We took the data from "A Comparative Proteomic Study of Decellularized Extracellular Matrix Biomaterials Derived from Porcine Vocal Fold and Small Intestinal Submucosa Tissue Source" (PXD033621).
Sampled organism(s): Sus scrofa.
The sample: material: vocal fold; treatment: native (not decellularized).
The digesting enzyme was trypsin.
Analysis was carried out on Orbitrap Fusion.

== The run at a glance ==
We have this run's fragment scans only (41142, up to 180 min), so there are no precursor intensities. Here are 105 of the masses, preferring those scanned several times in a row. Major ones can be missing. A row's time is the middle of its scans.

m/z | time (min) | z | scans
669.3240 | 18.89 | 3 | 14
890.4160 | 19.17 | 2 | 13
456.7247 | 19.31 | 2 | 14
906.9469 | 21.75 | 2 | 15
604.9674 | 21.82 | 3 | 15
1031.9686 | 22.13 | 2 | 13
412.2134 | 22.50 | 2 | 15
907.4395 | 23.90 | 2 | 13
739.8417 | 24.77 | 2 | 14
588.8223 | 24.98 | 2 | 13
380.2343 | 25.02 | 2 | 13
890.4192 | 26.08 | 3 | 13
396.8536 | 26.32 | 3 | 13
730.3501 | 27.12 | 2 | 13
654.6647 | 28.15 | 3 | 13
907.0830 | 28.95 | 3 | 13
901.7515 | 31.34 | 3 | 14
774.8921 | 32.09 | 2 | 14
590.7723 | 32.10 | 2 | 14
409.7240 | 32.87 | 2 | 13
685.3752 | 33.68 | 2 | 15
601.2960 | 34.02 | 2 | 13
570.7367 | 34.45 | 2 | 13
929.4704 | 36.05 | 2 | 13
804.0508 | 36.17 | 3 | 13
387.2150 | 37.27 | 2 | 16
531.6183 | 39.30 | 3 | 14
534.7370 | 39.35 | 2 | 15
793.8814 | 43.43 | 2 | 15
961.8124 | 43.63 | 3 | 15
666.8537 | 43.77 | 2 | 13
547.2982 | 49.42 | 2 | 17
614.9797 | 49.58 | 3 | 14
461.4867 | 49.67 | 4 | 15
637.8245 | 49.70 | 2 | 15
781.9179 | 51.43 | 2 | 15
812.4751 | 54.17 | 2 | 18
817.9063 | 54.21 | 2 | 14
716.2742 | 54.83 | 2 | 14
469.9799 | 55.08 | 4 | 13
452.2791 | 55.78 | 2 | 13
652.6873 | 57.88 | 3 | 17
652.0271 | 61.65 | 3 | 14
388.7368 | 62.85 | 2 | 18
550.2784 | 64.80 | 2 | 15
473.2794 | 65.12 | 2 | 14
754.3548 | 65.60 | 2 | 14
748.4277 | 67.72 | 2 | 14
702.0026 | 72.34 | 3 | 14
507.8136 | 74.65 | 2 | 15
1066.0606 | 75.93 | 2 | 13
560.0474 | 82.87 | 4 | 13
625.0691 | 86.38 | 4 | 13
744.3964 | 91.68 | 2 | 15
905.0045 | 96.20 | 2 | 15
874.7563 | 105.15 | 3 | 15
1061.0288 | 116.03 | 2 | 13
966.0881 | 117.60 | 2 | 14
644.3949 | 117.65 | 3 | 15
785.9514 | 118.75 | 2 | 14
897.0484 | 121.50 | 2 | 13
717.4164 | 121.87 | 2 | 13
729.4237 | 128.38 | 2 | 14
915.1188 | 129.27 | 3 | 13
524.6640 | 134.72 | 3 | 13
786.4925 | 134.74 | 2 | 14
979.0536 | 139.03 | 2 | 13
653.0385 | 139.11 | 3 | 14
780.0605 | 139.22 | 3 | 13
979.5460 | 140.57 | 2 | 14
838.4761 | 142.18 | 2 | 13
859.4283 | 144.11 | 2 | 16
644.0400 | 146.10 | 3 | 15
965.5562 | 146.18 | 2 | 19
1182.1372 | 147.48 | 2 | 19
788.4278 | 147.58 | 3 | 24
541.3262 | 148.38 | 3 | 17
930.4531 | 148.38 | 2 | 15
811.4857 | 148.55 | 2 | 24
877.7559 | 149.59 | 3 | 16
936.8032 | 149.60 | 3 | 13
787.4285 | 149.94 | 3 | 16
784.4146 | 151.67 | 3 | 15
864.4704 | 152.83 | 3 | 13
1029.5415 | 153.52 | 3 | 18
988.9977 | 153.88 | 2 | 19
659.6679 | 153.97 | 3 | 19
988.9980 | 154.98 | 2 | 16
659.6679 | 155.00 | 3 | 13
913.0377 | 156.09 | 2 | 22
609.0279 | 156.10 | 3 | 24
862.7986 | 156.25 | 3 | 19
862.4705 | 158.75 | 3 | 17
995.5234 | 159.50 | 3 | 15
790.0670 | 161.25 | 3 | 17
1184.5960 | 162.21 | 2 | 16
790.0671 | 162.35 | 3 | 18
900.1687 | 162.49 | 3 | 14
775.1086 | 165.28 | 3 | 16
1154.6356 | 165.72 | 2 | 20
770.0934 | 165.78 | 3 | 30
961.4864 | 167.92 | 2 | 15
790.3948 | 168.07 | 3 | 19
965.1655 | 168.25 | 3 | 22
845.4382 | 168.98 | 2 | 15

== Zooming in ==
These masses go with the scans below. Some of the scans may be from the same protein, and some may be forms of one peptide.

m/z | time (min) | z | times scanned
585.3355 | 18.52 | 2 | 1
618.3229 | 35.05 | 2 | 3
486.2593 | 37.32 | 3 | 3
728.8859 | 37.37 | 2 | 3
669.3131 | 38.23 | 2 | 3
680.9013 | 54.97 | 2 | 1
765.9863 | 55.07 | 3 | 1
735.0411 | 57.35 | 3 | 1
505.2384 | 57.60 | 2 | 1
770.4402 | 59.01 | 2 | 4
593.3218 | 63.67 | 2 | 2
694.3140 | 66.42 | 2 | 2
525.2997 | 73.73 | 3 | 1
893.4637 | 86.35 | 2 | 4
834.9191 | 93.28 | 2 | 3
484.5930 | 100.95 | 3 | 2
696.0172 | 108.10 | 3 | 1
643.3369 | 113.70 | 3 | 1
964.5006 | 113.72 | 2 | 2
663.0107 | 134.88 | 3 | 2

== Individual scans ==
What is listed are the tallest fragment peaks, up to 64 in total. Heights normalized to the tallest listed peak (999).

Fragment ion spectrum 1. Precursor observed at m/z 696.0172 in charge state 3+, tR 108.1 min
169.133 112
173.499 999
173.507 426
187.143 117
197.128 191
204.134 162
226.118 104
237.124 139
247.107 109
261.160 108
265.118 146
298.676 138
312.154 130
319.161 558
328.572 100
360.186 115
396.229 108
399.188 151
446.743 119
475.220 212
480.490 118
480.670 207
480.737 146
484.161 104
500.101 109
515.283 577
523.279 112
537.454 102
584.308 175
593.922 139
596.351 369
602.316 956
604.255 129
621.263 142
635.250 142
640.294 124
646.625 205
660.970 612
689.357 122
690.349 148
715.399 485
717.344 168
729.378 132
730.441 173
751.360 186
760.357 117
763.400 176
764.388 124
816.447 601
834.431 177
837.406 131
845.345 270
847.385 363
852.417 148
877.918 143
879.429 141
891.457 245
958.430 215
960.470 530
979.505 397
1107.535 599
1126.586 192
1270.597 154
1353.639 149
Fragment matches: 204.134 y2 +GK; 319.161 y3 +N(deam); 515.283 y5 +PV; 602.316 y6 +S; 715.399 y7 +L; 816.447 y8 +T; 979.505 y9 +Y; 1126.586 y10 +F; 847.385 b7; 960.470 b8 +L; 480.737 b8^2; 1107.535 b9 +F; 1270.597 b10 +Y; 584.308 y6-H2O; 226.118 b2-H2O; 1353.639 b11-H2O; 690.349 precursor-NH3^3; 169.133 int(PV-CO); 197.128 int(PV); 237.124 int(YT-CO); 247.107 int(YT-H2O); 261.160 int(LF); 265.118 int(YT); 312.154 int(PVN(deam)); 399.188 int(SPVN(deam)); 475.220 int(PVYD); 717.344 int(PVYDEL)
Interpretation: DKPVYDELFYTLSPVN(deam)GK
Chance of being right: 98%
From: EH domain containing 4 (EHD4, A0A4X1V093)

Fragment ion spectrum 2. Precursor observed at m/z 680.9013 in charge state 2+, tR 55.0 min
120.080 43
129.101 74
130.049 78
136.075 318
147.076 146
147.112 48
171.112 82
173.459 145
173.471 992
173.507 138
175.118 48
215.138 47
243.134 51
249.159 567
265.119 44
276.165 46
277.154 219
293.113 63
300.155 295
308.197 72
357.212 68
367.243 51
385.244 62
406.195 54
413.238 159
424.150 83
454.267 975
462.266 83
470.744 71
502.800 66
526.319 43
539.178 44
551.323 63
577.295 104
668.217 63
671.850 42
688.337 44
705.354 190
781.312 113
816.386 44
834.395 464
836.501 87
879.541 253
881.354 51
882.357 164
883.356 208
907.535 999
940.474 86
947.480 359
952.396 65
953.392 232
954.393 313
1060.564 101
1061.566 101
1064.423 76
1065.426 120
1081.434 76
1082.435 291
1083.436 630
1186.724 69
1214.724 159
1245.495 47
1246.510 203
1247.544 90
Fragment matches: -
Interpretation: unidentified

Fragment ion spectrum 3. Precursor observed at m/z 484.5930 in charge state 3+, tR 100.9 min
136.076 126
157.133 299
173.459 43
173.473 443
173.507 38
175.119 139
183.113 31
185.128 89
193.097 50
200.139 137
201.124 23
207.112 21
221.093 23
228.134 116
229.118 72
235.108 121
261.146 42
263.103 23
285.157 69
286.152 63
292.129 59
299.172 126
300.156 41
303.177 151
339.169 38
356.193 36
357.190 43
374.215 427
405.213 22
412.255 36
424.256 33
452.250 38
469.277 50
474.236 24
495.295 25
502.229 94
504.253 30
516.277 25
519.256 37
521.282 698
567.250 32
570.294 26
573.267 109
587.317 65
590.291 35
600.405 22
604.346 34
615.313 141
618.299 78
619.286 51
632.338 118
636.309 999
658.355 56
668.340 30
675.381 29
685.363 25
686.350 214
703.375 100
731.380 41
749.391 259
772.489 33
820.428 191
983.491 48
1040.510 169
Fragment matches: 175.119 y1 +R; 303.177 y2 +Q; 374.215 y3 +A; 521.282 y4 +F; 261.146 y4^2; 636.309 y5 +D; 749.391 y6 +L; 820.428 y7 +A; 983.491 y8 +Y; 1040.510 y9 +G; 185.128 b2 +AL; 299.172 b3 +N; 412.255 b4 +L; 469.277 b5 +G; 632.338 b6 +Y; 703.375 b7 +A; 286.152 y2-NH3; 357.190 y3-NH3; 504.253 y4-NH3; 618.299 y5-H2O; 619.286 y5-NH3; 731.380 y6-H2O; 452.250 b5-NH3; 615.313 b6-NH3; 685.363 b7-H2O; 686.350 b7-NH3; 157.133 a2; 604.346 a6; 675.381 a7; 193.097 int(GY-CO); 200.139 int(LN-CO); 201.124 int(LD-CO); 207.112 int(YA-CO); 221.093 int(GY); 228.134 int(LN); 229.118 int(LD); 235.108 int(YA); 263.103 int(DF); 285.157 int(NLG); 292.129 int(GYA); 300.156 int(ALD); 405.213 int(LGYA); 136.076 immonium Y
Interpretation: ALNLGYALDFAQR
Chance of being right: 99%
From: Collagen alpha-3(VI) chain (COL6A3, A0A8D1N6W3)

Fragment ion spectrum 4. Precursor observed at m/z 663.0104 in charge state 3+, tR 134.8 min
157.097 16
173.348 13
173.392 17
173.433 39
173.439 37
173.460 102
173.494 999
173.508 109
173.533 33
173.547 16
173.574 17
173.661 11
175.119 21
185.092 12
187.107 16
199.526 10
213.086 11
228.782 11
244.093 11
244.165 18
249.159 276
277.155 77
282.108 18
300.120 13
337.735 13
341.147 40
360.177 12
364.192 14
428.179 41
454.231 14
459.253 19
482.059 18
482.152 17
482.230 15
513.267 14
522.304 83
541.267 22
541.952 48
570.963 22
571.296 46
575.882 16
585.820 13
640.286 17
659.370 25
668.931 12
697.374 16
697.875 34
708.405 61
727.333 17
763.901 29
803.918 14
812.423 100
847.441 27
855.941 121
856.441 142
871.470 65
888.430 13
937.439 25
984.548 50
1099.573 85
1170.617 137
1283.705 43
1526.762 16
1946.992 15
Fragment matches: 175.119 y1 +R; 522.304 y4 +SFI; 708.405 y5 +K(cm); 871.470 y6 +Y; 984.548 y7 +L; 1099.573 y8 +D; 1170.617 y9 +A; 585.820 y9^2; 1283.705 y10 +L; 1526.762 y12 +DQ; 763.901 y12^2; 812.423 y13^2 +P; 541.952 y13^3; 855.941 y14^2 +S; 570.963 y14^3; 277.155 b2 +YI; 364.192 b3 +S; 888.430 b8; 697.374 y11-H2O^2; 697.875 y11-NH3^2; 803.918 y13-NH3^2; 847.441 y14-NH3^2; 249.159 a2; 282.108 int(SPD-H2O); 300.120 int(SPD); 341.147 int(PDQ); 428.179 int(SPDQ); 454.231 int(PDQL); 856.441 y14^2 13C
Interpretation: YISPDQLADLYK(cm)SFIR
Chance of being right: 75%
From: phosphopyruvate hydratase (A0A4X1W8R1), if the peptide is right

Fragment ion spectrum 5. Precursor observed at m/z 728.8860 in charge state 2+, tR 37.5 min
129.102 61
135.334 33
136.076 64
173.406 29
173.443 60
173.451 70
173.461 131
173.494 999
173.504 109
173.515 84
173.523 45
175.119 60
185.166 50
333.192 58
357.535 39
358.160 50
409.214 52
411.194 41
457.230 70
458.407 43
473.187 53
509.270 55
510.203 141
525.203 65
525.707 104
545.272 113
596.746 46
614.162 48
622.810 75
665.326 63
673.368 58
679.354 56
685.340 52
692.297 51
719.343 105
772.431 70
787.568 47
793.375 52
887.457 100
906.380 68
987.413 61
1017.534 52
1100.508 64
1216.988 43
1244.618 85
Fragment matches: 175.119 y1 +R; 333.192 y3 +GT; 545.272 y5 +PD; 673.368 y6 +K; 772.431 y7 +V; 887.457 y8 +D; 1244.618 y11 +DEL; 622.810 y11^2; 679.354 y12^2 +I; 457.230 b4; 685.340 b6 +LD; 185.166 a2; 358.160 int(IDE); 473.187 int(DELD)
Interpretation: VIDELDVKPDGTR
Chance of being right: 99%
From: Collagen alpha-3(VI) chain (COL6A3, A0A8D1N6W3)

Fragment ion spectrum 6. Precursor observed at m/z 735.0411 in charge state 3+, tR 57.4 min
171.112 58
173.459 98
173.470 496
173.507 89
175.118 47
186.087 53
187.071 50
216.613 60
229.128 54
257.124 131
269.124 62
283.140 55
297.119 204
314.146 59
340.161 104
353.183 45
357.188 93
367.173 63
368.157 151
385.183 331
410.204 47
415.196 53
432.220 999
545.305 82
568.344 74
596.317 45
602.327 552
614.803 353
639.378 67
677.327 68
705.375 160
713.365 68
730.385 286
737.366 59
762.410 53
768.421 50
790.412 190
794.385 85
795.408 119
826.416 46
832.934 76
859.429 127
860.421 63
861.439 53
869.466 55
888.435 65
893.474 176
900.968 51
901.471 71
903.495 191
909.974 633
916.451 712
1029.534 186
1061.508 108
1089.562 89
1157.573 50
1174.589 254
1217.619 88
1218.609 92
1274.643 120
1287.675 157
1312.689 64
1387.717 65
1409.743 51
Fragment matches: 175.118 y1 +R; 432.220 y4 +P(ox)GS; 216.613 y4^2; 545.305 y5 +I; 602.327 y6 +G; 730.385 y7 +Q; 859.429 y8 +E; 916.451 y9 +G; 1029.534 y10 +I; 1312.689 y13 +P(ox)GL; 1409.743 y14 +P; 705.375 y14^2; 832.934 y17^2 +PTG; 861.439 y18^2 +G; 909.974 y19^2 +P; 257.124 b3 +GAQ; 314.146 b4 +G; 385.183 b5 +A; 737.366 b9; 794.385 b10 +G; 1061.508 b13 +PP(ox)G; 1174.589 b14 +L; 1287.675 b15 +I; 415.196 y4-NH3; 713.365 y7-NH3; 357.188 y7-NH3^2; 900.968 y19-H2O^2; 297.119 b4-NH3; 367.173 b5-H2O; 368.157 b5-NH3; 1157.573 b14-NH3; 229.128 a3; 171.112 int(GL); 186.087 int(QG); 187.071 int(GE); 283.140 int(GAPG); 353.183 int(PGPT); 410.204 int(PGPTG); 901.471 y19-H2O^2 13C
Interpretation: GAQGAPGPTGPP(ox)GLIGEQGIP(ox)GSR
Chance of being right: 70%
From: a variant or close relative of Collagen alpha-3(VI) chain (COL6A3, A0A8D1N6W3), if the peptide is right

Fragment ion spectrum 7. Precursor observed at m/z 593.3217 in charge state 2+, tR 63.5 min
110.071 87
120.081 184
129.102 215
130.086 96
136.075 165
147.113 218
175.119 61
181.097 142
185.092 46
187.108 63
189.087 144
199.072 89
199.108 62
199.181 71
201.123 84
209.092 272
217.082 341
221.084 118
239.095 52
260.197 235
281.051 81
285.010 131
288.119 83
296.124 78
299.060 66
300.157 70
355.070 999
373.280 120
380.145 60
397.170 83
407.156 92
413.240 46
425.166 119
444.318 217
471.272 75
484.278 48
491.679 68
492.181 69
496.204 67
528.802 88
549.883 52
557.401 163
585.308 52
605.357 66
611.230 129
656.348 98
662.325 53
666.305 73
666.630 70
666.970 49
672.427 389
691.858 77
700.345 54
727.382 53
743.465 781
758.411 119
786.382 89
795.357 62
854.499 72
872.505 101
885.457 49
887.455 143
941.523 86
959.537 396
Fragment matches: 147.113 y1 +K; 260.197 y2 +L; 373.280 y3 +L; 444.318 y4 +A; 557.401 y5 +I; 672.427 y6 +D; 743.465 y7 +A; 872.505 y8 +E; 959.537 y9 +S; 528.802 y10^2 +P; 129.102 y1-H2O; 130.086 y1-NH3; 854.499 y8-H2O; 941.523 y9-H2O; 471.272 y9-H2O^2; 209.092 b2-H2O; 296.124 b3-H2O; 425.166 b4-H2O; 496.204 b5-H2O; 611.230 b6-H2O; 795.357 b8-H2O; 199.108 a2; 185.092 int(PS); 189.087 int(SE-CO); 199.072 int(SE-H2O); 217.082 int(SE); 288.119 int(SEA); 300.157 int(ADI); 413.240 int(DIAL)
Interpretation: EPSEADIALLK
Chance of being right: 99%
From: Plasminogen (PLG, P06867)

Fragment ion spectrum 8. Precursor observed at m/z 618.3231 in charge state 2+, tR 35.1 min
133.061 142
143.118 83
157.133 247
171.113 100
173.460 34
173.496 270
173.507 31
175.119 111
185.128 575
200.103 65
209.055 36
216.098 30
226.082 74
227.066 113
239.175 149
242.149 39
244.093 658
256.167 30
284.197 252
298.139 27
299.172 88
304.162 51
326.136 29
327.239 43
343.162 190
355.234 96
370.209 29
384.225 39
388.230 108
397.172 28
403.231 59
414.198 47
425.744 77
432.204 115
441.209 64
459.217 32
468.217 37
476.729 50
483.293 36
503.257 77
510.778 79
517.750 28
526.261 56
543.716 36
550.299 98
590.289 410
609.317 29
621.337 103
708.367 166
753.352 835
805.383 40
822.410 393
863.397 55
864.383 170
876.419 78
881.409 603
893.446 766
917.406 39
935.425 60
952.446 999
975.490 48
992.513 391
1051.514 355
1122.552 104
Fragment matches: 175.119 y1 +R; 388.230 y3 +NV; 503.257 y4 +D; 590.289 y5 +S; 753.352 y6 +Y; 881.409 y7 +Q; 441.209 y7^2; 952.446 y8 +A; 476.729 y8^2; 1051.514 y9 +V; 526.261 y9^2; 1122.552 y10 +A; 185.128 b2 +IA; 284.197 b3 +V; 355.234 b4 +A; 483.293 b5 +Q; 863.397 y7-H2O; 864.383 y7-NH3; 432.204 y7-H2O^2; 935.425 y8-NH3; 468.217 y8-NH3^2; 517.750 y9-NH3^2; 157.133 a2; 327.239 a4; 609.317 precursor-H2O^2; 143.118 int(AV-CO); 171.113 int(AV); 200.103 int(AQ); 242.149 int(AVA); 299.172 int(VAQ); 370.209 int(AVAQ)
Interpretation: IAVAQYSDNVR
Chance of being right: 99%
From: Collagen alpha-3(VI) chain (COL6A3, A0A8D1N6W3)
Looks chimeric with: DQVANSAFVER [z=2] - 244.093 b2; 304.162 y2; 343.162 b3; 403.231 y3; 414.198 b4; 550.299 y4; 621.337 y5; 708.367 y6; 822.410 y7; 893.446 y8; 992.513 y9

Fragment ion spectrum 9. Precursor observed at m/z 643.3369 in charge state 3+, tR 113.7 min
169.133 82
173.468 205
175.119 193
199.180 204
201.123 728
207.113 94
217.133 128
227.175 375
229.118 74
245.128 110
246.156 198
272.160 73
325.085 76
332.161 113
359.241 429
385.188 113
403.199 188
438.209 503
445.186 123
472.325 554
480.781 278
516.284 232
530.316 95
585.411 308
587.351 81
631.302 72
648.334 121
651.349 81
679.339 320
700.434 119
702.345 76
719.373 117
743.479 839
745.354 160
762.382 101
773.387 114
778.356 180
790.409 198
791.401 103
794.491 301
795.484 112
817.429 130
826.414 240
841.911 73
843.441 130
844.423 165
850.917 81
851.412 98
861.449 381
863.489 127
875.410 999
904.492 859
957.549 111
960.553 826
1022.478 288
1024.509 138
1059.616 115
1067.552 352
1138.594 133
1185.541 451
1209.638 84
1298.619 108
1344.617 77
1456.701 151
Fragment matches: 175.119 y1 +R; 246.156 y2 +A; 359.241 y3 +L; 472.325 y4 +L; 585.411 y5 +L; 743.479 y7 +TG; 904.492 y8 +C(cm); 1067.552 y9 +Y; 1138.594 y10 +A; 1209.638 y11 +A; 648.334 b6; 719.373 b7 +A; 790.409 b8 +A; 861.449 b9 +A; 1024.509 b10 +Y; 1185.541 b11 +C(cm); 631.302 b6-NH3; 702.345 b7-NH3; 773.387 b8-NH3; 843.441 b9-H2O; 844.423 b9-NH3; 199.180 int(LL-CO); 227.175 int(LL); 272.160 int(GLT); 325.085 int(YC(cm))
Interpretation: VGLTNYAAAYC(cm)TGLLLAR
Chance of being right: 99%
From: Large ribosomal subunit protein uL18 (A0A8D0TQL2)

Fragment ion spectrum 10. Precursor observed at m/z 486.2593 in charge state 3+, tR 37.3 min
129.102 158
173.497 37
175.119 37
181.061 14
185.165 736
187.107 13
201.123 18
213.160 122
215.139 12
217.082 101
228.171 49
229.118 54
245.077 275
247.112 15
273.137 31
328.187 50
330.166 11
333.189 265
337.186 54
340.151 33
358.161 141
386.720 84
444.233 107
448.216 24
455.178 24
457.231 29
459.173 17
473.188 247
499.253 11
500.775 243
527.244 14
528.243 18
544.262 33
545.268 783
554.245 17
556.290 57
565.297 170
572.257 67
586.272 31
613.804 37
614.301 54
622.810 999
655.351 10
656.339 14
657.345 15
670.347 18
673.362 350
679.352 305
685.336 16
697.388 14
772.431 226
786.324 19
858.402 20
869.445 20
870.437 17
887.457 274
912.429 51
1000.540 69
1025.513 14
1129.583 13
The same neutral mass as scan 5, at another charge and at about the same time. The peaks in common include that scan's y1, y3, y5, y6, y7, y8, y11^2 and y12^2.
Fragment matches: 175.119 y1 +R; 333.189 y3 +GT; 448.216 y4 +D; 545.268 y5 +P; 273.137 y5^2; 673.362 y6 +K; 337.186 y6^2; 772.431 y7 +V; 386.720 y7^2; 887.457 y8 +D; 444.233 y8^2; 1000.540 y9 +L; 500.775 y9^2; 1129.583 y10 +E; 565.297 y10^2; 622.810 y11^2 +D; 679.352 y12^2 +I; 213.160 b2 +VI; 328.187 b3 +D; 457.231 b4 +E; 685.336 b6 +LD; 528.243 y5-NH3; 655.351 y6-H2O; 656.339 y6-NH3; 869.445 y8-H2O; 870.437 y8-NH3; 556.290 y10-H2O^2; 613.804 y11-H2O^2; 614.301 y11-NH3^2; 670.347 y12-H2O^2; 185.165 a2; 657.345 a6; 201.123 int(ID-CO); 217.082 int(DE-CO); 228.171 int(VK); 229.118 int(ID); 245.077 int(DE); 340.151 int(IDE-H2O); 358.161 int(IDE); 473.188 int(DELD)
Interpretation: VIDELDVKPDGTR
Chance of being right: 99%
From: Collagen alpha-3(VI) chain (COL6A3, A0A8D1N6W3)

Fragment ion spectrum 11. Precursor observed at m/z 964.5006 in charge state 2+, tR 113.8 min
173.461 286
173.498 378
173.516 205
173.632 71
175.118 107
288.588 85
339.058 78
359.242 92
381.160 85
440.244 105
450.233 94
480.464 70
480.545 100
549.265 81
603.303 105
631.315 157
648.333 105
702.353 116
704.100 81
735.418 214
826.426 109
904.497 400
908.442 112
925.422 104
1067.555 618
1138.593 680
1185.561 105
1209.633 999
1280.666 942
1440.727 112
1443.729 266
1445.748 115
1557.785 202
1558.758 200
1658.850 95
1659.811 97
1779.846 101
Same neutral mass as scan 9, at another charge and at about the same time. Recurring here: that scan's b6, y1, y3, y8, y9, y10 and y11.
Fragment matches: 175.118 y1 +R; 359.242 y3 +LA; 904.497 y8; 1067.555 y9 +Y; 1138.593 y10 +A; 1209.633 y11 +A; 1280.666 y12 +A; 1443.729 y13 +Y; 1557.785 y14 +N; 1658.850 y15 +T; 648.333 b6; 631.315 b6-NH3; 702.353 b7-NH3
Interpretation: VGLTNYAAAYC(cm)TGLLLAR
Chance of being right: 99%
From: Large ribosomal subunit protein uL18 (A0A8D0TQL2)

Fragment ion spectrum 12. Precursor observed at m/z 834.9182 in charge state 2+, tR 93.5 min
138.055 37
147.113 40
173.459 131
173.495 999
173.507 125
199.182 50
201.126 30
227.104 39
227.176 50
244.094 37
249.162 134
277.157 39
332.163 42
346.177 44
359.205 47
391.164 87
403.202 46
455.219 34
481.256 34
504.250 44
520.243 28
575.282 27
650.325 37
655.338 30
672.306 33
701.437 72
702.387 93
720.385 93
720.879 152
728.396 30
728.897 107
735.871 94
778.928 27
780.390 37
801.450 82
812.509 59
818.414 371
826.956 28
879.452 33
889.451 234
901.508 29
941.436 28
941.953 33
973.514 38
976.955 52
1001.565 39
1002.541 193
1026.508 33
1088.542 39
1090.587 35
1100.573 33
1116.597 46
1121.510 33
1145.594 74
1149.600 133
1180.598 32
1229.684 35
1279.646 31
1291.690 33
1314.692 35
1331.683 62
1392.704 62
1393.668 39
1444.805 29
Fragment matches: 147.113 y1 +K; 650.325 y5; 818.414 y7 +PA; 889.451 y8 +A; 1002.541 y9 +L; 1149.600 y10 +F; 1392.704 y12 +NE; 277.157 b2 +YI; 520.243 b4 +NE; 780.390 b6 +FL; 249.162 a2; 391.164 int(NEF); 504.250 int(INEF); 672.306 int(PALC(cm)TQ)
Interpretation: YINEFLAPALC(cm)TQK
Chance of being right: 99%
From: phosphopyruvate hydratase (A0A4X1W8R1)
Looks chimeric with: LVPELDTVVPLESTR [z=2] - 702.387 y6; 801.450 y7; 1001.565 y9; 1116.597 y10; 1229.684 y11

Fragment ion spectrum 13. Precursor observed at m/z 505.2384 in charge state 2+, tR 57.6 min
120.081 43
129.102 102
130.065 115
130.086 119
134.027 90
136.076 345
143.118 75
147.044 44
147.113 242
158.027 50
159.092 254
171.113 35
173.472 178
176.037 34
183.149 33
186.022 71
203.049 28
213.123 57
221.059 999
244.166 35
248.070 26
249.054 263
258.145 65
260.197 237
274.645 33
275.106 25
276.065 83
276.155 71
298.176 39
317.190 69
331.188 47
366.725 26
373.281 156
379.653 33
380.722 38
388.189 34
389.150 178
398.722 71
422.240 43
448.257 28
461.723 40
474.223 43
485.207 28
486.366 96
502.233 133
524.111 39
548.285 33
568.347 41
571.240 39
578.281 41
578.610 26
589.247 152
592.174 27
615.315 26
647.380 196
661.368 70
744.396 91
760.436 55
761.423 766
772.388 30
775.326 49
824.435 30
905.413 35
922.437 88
Fragment matches: 147.113 y1 +K; 260.197 y2 +L; 373.281 y3 +L; 486.366 y4 +L; 647.380 y5 +C(cm); 761.423 y6 +N; 922.437 y7 +C(cm); 461.723 y7^2; 249.054 b2 +SC(cm); 524.111 b4 +NC(cm); 129.102 y1-H2O; 130.086 y1-NH3; 744.396 y6-NH3; 905.413 y7-NH3; 221.059 a2; 248.070 int(C(cm)N-CO); 275.106 int(C(cm)L); 276.065 int(C(cm)N); 388.189 int(C(cm)LL); 389.150 int(NC(cm)L); 502.233 int(NC(cm)LL)
Interpretation: SC(cm)NC(cm)LLLK
Chance of being right: 99%
From: phosphopyruvate hydratase (A0A4X1W8R1)

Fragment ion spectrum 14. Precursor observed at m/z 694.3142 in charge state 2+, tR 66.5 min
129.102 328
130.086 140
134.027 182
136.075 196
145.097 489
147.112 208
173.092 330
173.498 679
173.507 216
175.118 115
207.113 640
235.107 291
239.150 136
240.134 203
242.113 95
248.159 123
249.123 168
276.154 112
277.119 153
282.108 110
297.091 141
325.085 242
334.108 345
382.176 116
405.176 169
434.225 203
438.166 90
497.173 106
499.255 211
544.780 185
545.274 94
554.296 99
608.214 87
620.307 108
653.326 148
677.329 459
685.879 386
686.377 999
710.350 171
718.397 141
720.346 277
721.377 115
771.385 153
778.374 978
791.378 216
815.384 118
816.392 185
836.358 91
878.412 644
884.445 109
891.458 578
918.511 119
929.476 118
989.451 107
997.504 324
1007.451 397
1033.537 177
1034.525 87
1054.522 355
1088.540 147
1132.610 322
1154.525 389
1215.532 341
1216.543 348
Fragment matches: 147.112 y1 +K; 248.159 y2 +T; 434.225 y4 +GE; 620.307 y5 +W; 677.329 y6 +G; 778.374 y7 +T; 891.458 y8 +I; 1054.522 y9 +Y; 1215.532 y10 +C(cm); 173.092 b2 +TA; 334.108 b3 +C(cm); 497.173 b4 +Y; 129.102 y1-H2O; 130.086 y1-NH3; 145.097 a2; 136.075 immonium Y; 1216.543 y10 13C
Interpretation: TAC(cm)YITGWGETK
Chance of being right: 99%
From: Plasminogen (PLG, P06867)

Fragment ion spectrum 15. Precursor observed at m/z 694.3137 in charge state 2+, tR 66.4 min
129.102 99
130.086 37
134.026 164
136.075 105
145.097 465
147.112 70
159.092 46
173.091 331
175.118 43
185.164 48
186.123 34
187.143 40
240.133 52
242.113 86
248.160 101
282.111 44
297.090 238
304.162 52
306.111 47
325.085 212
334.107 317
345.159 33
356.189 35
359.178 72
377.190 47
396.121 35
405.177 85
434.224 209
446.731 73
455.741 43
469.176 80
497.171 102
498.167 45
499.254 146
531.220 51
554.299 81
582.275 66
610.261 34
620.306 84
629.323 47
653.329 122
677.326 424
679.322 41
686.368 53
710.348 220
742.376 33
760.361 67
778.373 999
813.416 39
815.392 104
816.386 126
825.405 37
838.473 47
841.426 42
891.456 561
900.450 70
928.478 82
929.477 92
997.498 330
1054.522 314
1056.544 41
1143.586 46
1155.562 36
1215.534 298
The same precursor as scan 14 and at about the same time. Recurring here: that scan's y2, y4, y5, y6, y7, y8, y9 and y10.
Fragment matches: 147.112 y1 +K; 248.160 y2 +T; 434.224 y4 +GE; 620.306 y5 +W; 677.326 y6 +G; 778.373 y7 +T; 891.456 y8 +I; 1054.522 y9 +Y; 1215.534 y10 +C(cm); 173.091 b2 +TA; 334.107 b3 +C(cm); 497.171 b4 +Y; 129.102 y1-H2O; 130.086 y1-NH3; 760.361 y7-H2O; 145.097 a2; 306.111 a3; 469.176 a4; 297.090 int(C(cm)Y-CO); 325.085 int(C(cm)Y); 396.121 int(AC(cm)Y); 136.075 immonium Y; 159.092 immonium W
Interpretation: TAC(cm)YITGWGETK
Chance of being right: 99%
From: Plasminogen (PLG, P06867)

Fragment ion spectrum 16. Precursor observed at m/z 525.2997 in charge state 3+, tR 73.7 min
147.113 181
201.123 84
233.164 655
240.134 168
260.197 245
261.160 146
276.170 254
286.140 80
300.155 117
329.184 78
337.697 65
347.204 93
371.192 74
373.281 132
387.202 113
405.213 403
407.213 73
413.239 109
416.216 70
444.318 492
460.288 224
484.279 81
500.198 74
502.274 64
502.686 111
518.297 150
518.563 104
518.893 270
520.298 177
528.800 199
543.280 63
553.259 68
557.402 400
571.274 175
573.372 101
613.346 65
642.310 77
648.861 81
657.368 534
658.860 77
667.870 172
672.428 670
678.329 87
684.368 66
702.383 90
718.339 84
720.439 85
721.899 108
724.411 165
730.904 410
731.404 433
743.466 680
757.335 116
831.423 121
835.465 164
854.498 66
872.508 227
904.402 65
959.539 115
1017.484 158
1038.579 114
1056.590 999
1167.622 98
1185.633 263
Compared with scan 7, this peptide measures about 388.25 Da heavier. Shared peaks include that scan's y3, y4, y5, y6, y7, y8, y9 and y10^2.
Fragment matches: 147.113 y1 +K; 260.197 y2 +L; 373.281 y3 +L; 444.318 y4 +A; 557.402 y5 +I; 672.428 y6 +D; 743.466 y7 +A; 872.508 y8 +E; 959.539 y9 +S; 1056.590 y10 +P; 528.800 y10^2; 1185.633 y11 +E; 657.368 y12^2 +K; 730.904 y13^2 +F; 261.160 b2 +LF; 518.297 b4 +KE; 702.383 b6 +PS; 831.423 b7 +E; 416.216 b7^2; 1017.484 b9 +AD; 854.498 y8-H2O; 1038.579 y10-H2O; 1167.622 y11-H2O; 648.861 y12-NH3^2; 721.899 y13-H2O^2; 684.368 b6-H2O; 407.213 b7-H2O^2; 233.164 a2; 276.170 int(FK); 300.155 int(ADI); 371.192 int(ADIA); 387.202 int(FKE-H2O); 405.213 int(FKE); 413.239 int(DIAL); 500.198 int(PSEAD); 731.404 y13^2 13C
Interpretation: LFKEPSEADIALLK
Chance of being right: 99%
From: Plasminogen (PLG, P06867)

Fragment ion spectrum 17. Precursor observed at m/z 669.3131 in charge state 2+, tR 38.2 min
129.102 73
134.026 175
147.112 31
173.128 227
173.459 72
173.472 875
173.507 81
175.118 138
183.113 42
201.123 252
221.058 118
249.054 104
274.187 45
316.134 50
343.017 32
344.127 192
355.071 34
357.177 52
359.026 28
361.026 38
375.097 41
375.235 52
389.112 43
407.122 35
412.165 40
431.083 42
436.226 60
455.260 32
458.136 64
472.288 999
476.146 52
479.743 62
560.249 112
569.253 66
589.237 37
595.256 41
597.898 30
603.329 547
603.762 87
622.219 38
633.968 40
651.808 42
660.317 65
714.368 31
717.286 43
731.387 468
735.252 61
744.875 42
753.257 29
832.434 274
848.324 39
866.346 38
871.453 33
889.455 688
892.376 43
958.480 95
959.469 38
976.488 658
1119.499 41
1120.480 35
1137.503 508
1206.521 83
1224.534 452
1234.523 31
Fragment matches: 175.118 y1 +R; 274.187 y2 +V; 375.235 y3 +T; 472.288 y4 +P; 603.329 y5 +M; 731.387 y6 +Q; 832.434 y7 +T; 889.455 y8 +G; 976.488 y9 +S; 1137.503 y10 +C(cm); 569.253 y10^2; 1224.534 y11 +S; 201.123 b2 +IS; 455.260 y4-NH3; 871.453 y8-H2O; 436.226 y8-H2O^2; 958.480 y9-H2O; 959.469 y9-NH3; 479.743 y9-H2O^2; 1119.499 y10-H2O; 1120.480 y10-NH3; 560.249 y10-H2O^2; 1206.521 y11-H2O; 603.762 y11-H2O^2; 183.113 b2-H2O; 344.127 b3-H2O; 717.286 b7-H2O; 848.324 b8-H2O; 173.128 a2; 221.058 int(SC(cm)-CO); 249.054 int(SC(cm)); 407.122 int(C(cm)SGT)
Interpretation: ISC(cm)SGTQMPTVR
Chance of being right: 99%
From: Collagen alpha-3(VI) chain (COL6A3, A0A8D1N6W3)

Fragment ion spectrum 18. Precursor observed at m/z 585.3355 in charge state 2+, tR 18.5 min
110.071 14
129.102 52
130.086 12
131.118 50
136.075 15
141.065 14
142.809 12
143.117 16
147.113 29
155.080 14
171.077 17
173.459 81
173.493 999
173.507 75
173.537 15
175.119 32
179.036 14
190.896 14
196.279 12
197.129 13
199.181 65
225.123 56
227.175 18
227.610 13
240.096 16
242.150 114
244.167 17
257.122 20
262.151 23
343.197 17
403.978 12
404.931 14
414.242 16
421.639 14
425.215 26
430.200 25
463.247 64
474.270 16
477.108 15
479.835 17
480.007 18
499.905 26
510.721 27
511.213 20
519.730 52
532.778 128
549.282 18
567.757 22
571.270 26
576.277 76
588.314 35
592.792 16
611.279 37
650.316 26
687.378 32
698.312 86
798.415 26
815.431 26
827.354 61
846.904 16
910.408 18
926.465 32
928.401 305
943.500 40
Fragment matches: 147.113 y1 +K; 474.270 y4 +AQQ; 588.314 y5 +N; 687.378 y6 +V; 815.431 y7 +Q; 943.500 y8 +Q; 227.175 b2 +LI; 129.102 y1-H2O; 130.086 y1-NH3; 798.415 y7-NH3; 926.465 y8-NH3; 199.181 a2
Interpretation: LIQQVNAQQK
Chance of being right: 90%
From: Alpha-mannosidase (MAN2B1, A0A8D1TJ83)

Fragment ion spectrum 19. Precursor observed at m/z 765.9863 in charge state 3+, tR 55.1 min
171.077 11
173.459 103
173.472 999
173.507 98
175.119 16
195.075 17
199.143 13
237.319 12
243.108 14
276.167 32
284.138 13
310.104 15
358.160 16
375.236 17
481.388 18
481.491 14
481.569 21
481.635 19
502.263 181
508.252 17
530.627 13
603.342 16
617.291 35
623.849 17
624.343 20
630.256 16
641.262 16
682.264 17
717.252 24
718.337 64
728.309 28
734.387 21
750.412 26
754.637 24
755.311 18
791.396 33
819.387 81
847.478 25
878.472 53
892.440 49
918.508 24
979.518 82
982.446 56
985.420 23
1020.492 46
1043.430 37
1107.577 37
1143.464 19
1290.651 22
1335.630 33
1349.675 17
Fragment matches: 175.119 y1 +R; 276.167 y2 +T; 502.263 y4 +PE; 617.291 y5 +D; 718.337 y6 +T; 819.387 y7 +T; 982.446 y8 +Y; 1143.464 y9 +C(cm); 985.420 y16^2; 195.075 b2-NH3; 310.104 b3-NH3
Interpretation: NPDNDEKGPWC(cm)YTTDPETR
Chance of being right: 99%
From: Plasminogen (PLG, P06867)
Looks chimeric with: IEDEQALAM(ox)QLQK [z=2] - 358.160 b3; 734.387 y6; 847.478 y7; 918.508 y8

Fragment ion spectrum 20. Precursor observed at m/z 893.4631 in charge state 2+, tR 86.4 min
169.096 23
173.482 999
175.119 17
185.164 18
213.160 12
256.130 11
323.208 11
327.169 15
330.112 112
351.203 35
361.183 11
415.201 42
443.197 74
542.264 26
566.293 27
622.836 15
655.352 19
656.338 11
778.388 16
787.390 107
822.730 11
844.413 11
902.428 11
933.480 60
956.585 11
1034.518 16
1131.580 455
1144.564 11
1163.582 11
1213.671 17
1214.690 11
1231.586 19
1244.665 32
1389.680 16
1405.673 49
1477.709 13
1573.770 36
Fragment matches: 175.119 y1 +R; 361.183 y3 +AD; 933.480 y8; 1034.518 y9 +T; 1131.580 y10 +P; 566.293 y10^2; 1244.665 y11 +L; 622.836 y11^2; 1405.673 y12 +C(cm); 1573.770 y14 +PA; 787.390 y14^2; 213.160 b2 +VI; 542.264 b5 +PAC(cm); 655.352 b6 +L; 778.388 y14-H2O^2; 185.164 a2; 330.112 int(PAC(cm)); 443.197 int(IPAC(cm))
Interpretation: VIPAC(cm)LPTPNYVVADR
Chance of being right: 99%
From: Plasminogen (PLG, P06867)

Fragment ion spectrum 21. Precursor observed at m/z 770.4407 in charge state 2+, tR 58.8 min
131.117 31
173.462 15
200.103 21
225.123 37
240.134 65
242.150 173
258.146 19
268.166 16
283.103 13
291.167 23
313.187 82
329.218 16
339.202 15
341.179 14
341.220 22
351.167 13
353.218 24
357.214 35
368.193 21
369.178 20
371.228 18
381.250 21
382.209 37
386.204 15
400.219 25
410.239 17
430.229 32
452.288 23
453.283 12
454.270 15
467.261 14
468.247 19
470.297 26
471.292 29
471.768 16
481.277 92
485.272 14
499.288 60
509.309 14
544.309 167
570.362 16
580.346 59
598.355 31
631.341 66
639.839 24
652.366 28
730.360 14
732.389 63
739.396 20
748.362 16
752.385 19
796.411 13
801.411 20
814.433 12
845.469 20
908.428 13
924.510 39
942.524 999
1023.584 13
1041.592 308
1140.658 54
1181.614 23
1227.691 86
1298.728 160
Fragment matches: 291.167 y3 +SGK; 544.309 y6 +PGV; 631.341 y7 +S; 732.389 y8 +T; 845.469 y9 +L; 942.524 y10 +P; 471.768 y10^2; 1041.592 y11 +V; 1140.658 y12 +V; 1227.691 y13 +S; 1298.728 y14 +A; 242.150 b2 +LQ; 313.187 b3 +A; 400.219 b4 +S; 499.288 b5 +V; 598.355 b6 +V; 430.229 y5-NH3; 924.510 y10-H2O; 1023.584 y11-H2O; 225.123 b2-NH3; 382.209 b4-H2O; 481.277 b5-H2O; 580.346 b6-H2O; 471.292 a5; 570.362 a6; 200.103 int(QA); 240.134 int(ASV-H2O); 258.146 int(ASV); 341.179 int(SPGV); 357.214 int(ASVV); 386.204 int(QASV)
Interpretation: LQASVVPLTSPGVSGK
Chance of being right: 99%
From: a variant or close relative of Collagen alpha-3(VI) chain (COL6A3, A0A8D1N6W3)

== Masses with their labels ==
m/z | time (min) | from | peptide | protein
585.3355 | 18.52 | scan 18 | LIQQVNAQQK | MAN2B1
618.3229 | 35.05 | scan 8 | IAVAQYSDNVR | COL6A3
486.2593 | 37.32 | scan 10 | VIDELDVKPDGTR | COL6A3
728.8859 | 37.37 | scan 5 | VIDELDVKPDGTR | COL6A3
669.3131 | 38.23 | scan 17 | ISC(cm)SGTQMPTVR | COL6A3
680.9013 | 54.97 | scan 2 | unknown | -
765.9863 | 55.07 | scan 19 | NPDNDEKGPWC(cm)YTTDPETR | PLG
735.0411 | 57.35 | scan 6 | GAQGAPGPTGPP(ox)GLIGEQGIP(ox)GSR (uncertain) | a variant or close relative of COL6A3, if the peptide is right
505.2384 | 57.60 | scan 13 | SC(cm)NC(cm)LLLK | phosphopyruvate hydratase (A0A4X1W8R1)
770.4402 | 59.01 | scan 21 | LQASVVPLTSPGVSGK | a variant or close relative of COL6A3
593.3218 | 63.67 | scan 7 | EPSEADIALLK | PLG
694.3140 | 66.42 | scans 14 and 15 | TAC(cm)YITGWGETK | PLG
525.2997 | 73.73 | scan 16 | LFKEPSEADIALLK | PLG
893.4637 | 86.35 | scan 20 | VIPAC(cm)LPTPNYVVADR | PLG
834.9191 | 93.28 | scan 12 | YINEFLAPALC(cm)TQK | phosphopyruvate hydratase (A0A4X1W8R1)
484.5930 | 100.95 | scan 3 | ALNLGYALDFAQR | COL6A3
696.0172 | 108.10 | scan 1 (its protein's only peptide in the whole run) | DKPVYDELFYTLSPVN(deam)GK | EHD4 (rests on one peptide)
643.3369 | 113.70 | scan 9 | VGLTNYAAAYC(cm)TGLLLAR | Large ribosomal subunit protein uL18 (A0A8D0TQL2)
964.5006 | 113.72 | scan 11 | VGLTNYAAAYC(cm)TGLLLAR | Large ribosomal subunit protein uL18 (A0A8D0TQL2)
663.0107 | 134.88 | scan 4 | YISPDQLADLYK(cm)SFIR (uncertain) | phosphopyruvate hydratase (A0A4X1W8R1), if the peptide is right

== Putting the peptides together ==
- Scans 3, 5, 8, 10, 17 and 21: 5 peptides of Collagen alpha-3(VI) chain (COL6A3, A0A8D1N6W3) or of its close relatives. Scan 6 may belong here too.
- Scans 7, 14, 15, 16, 19 and 20: 5 peptides of Plasminogen (PLG, P06867). These scans cover residues 154-172, 656-669 and 680-707 of its 809 residues.
- Scans 12 and 13: 2 peptides of phosphopyruvate hydratase (A0A4X1W8R1). These scans cover residues 223-236 and 491-498 of its 589 residues. Scan 4 may belong here too.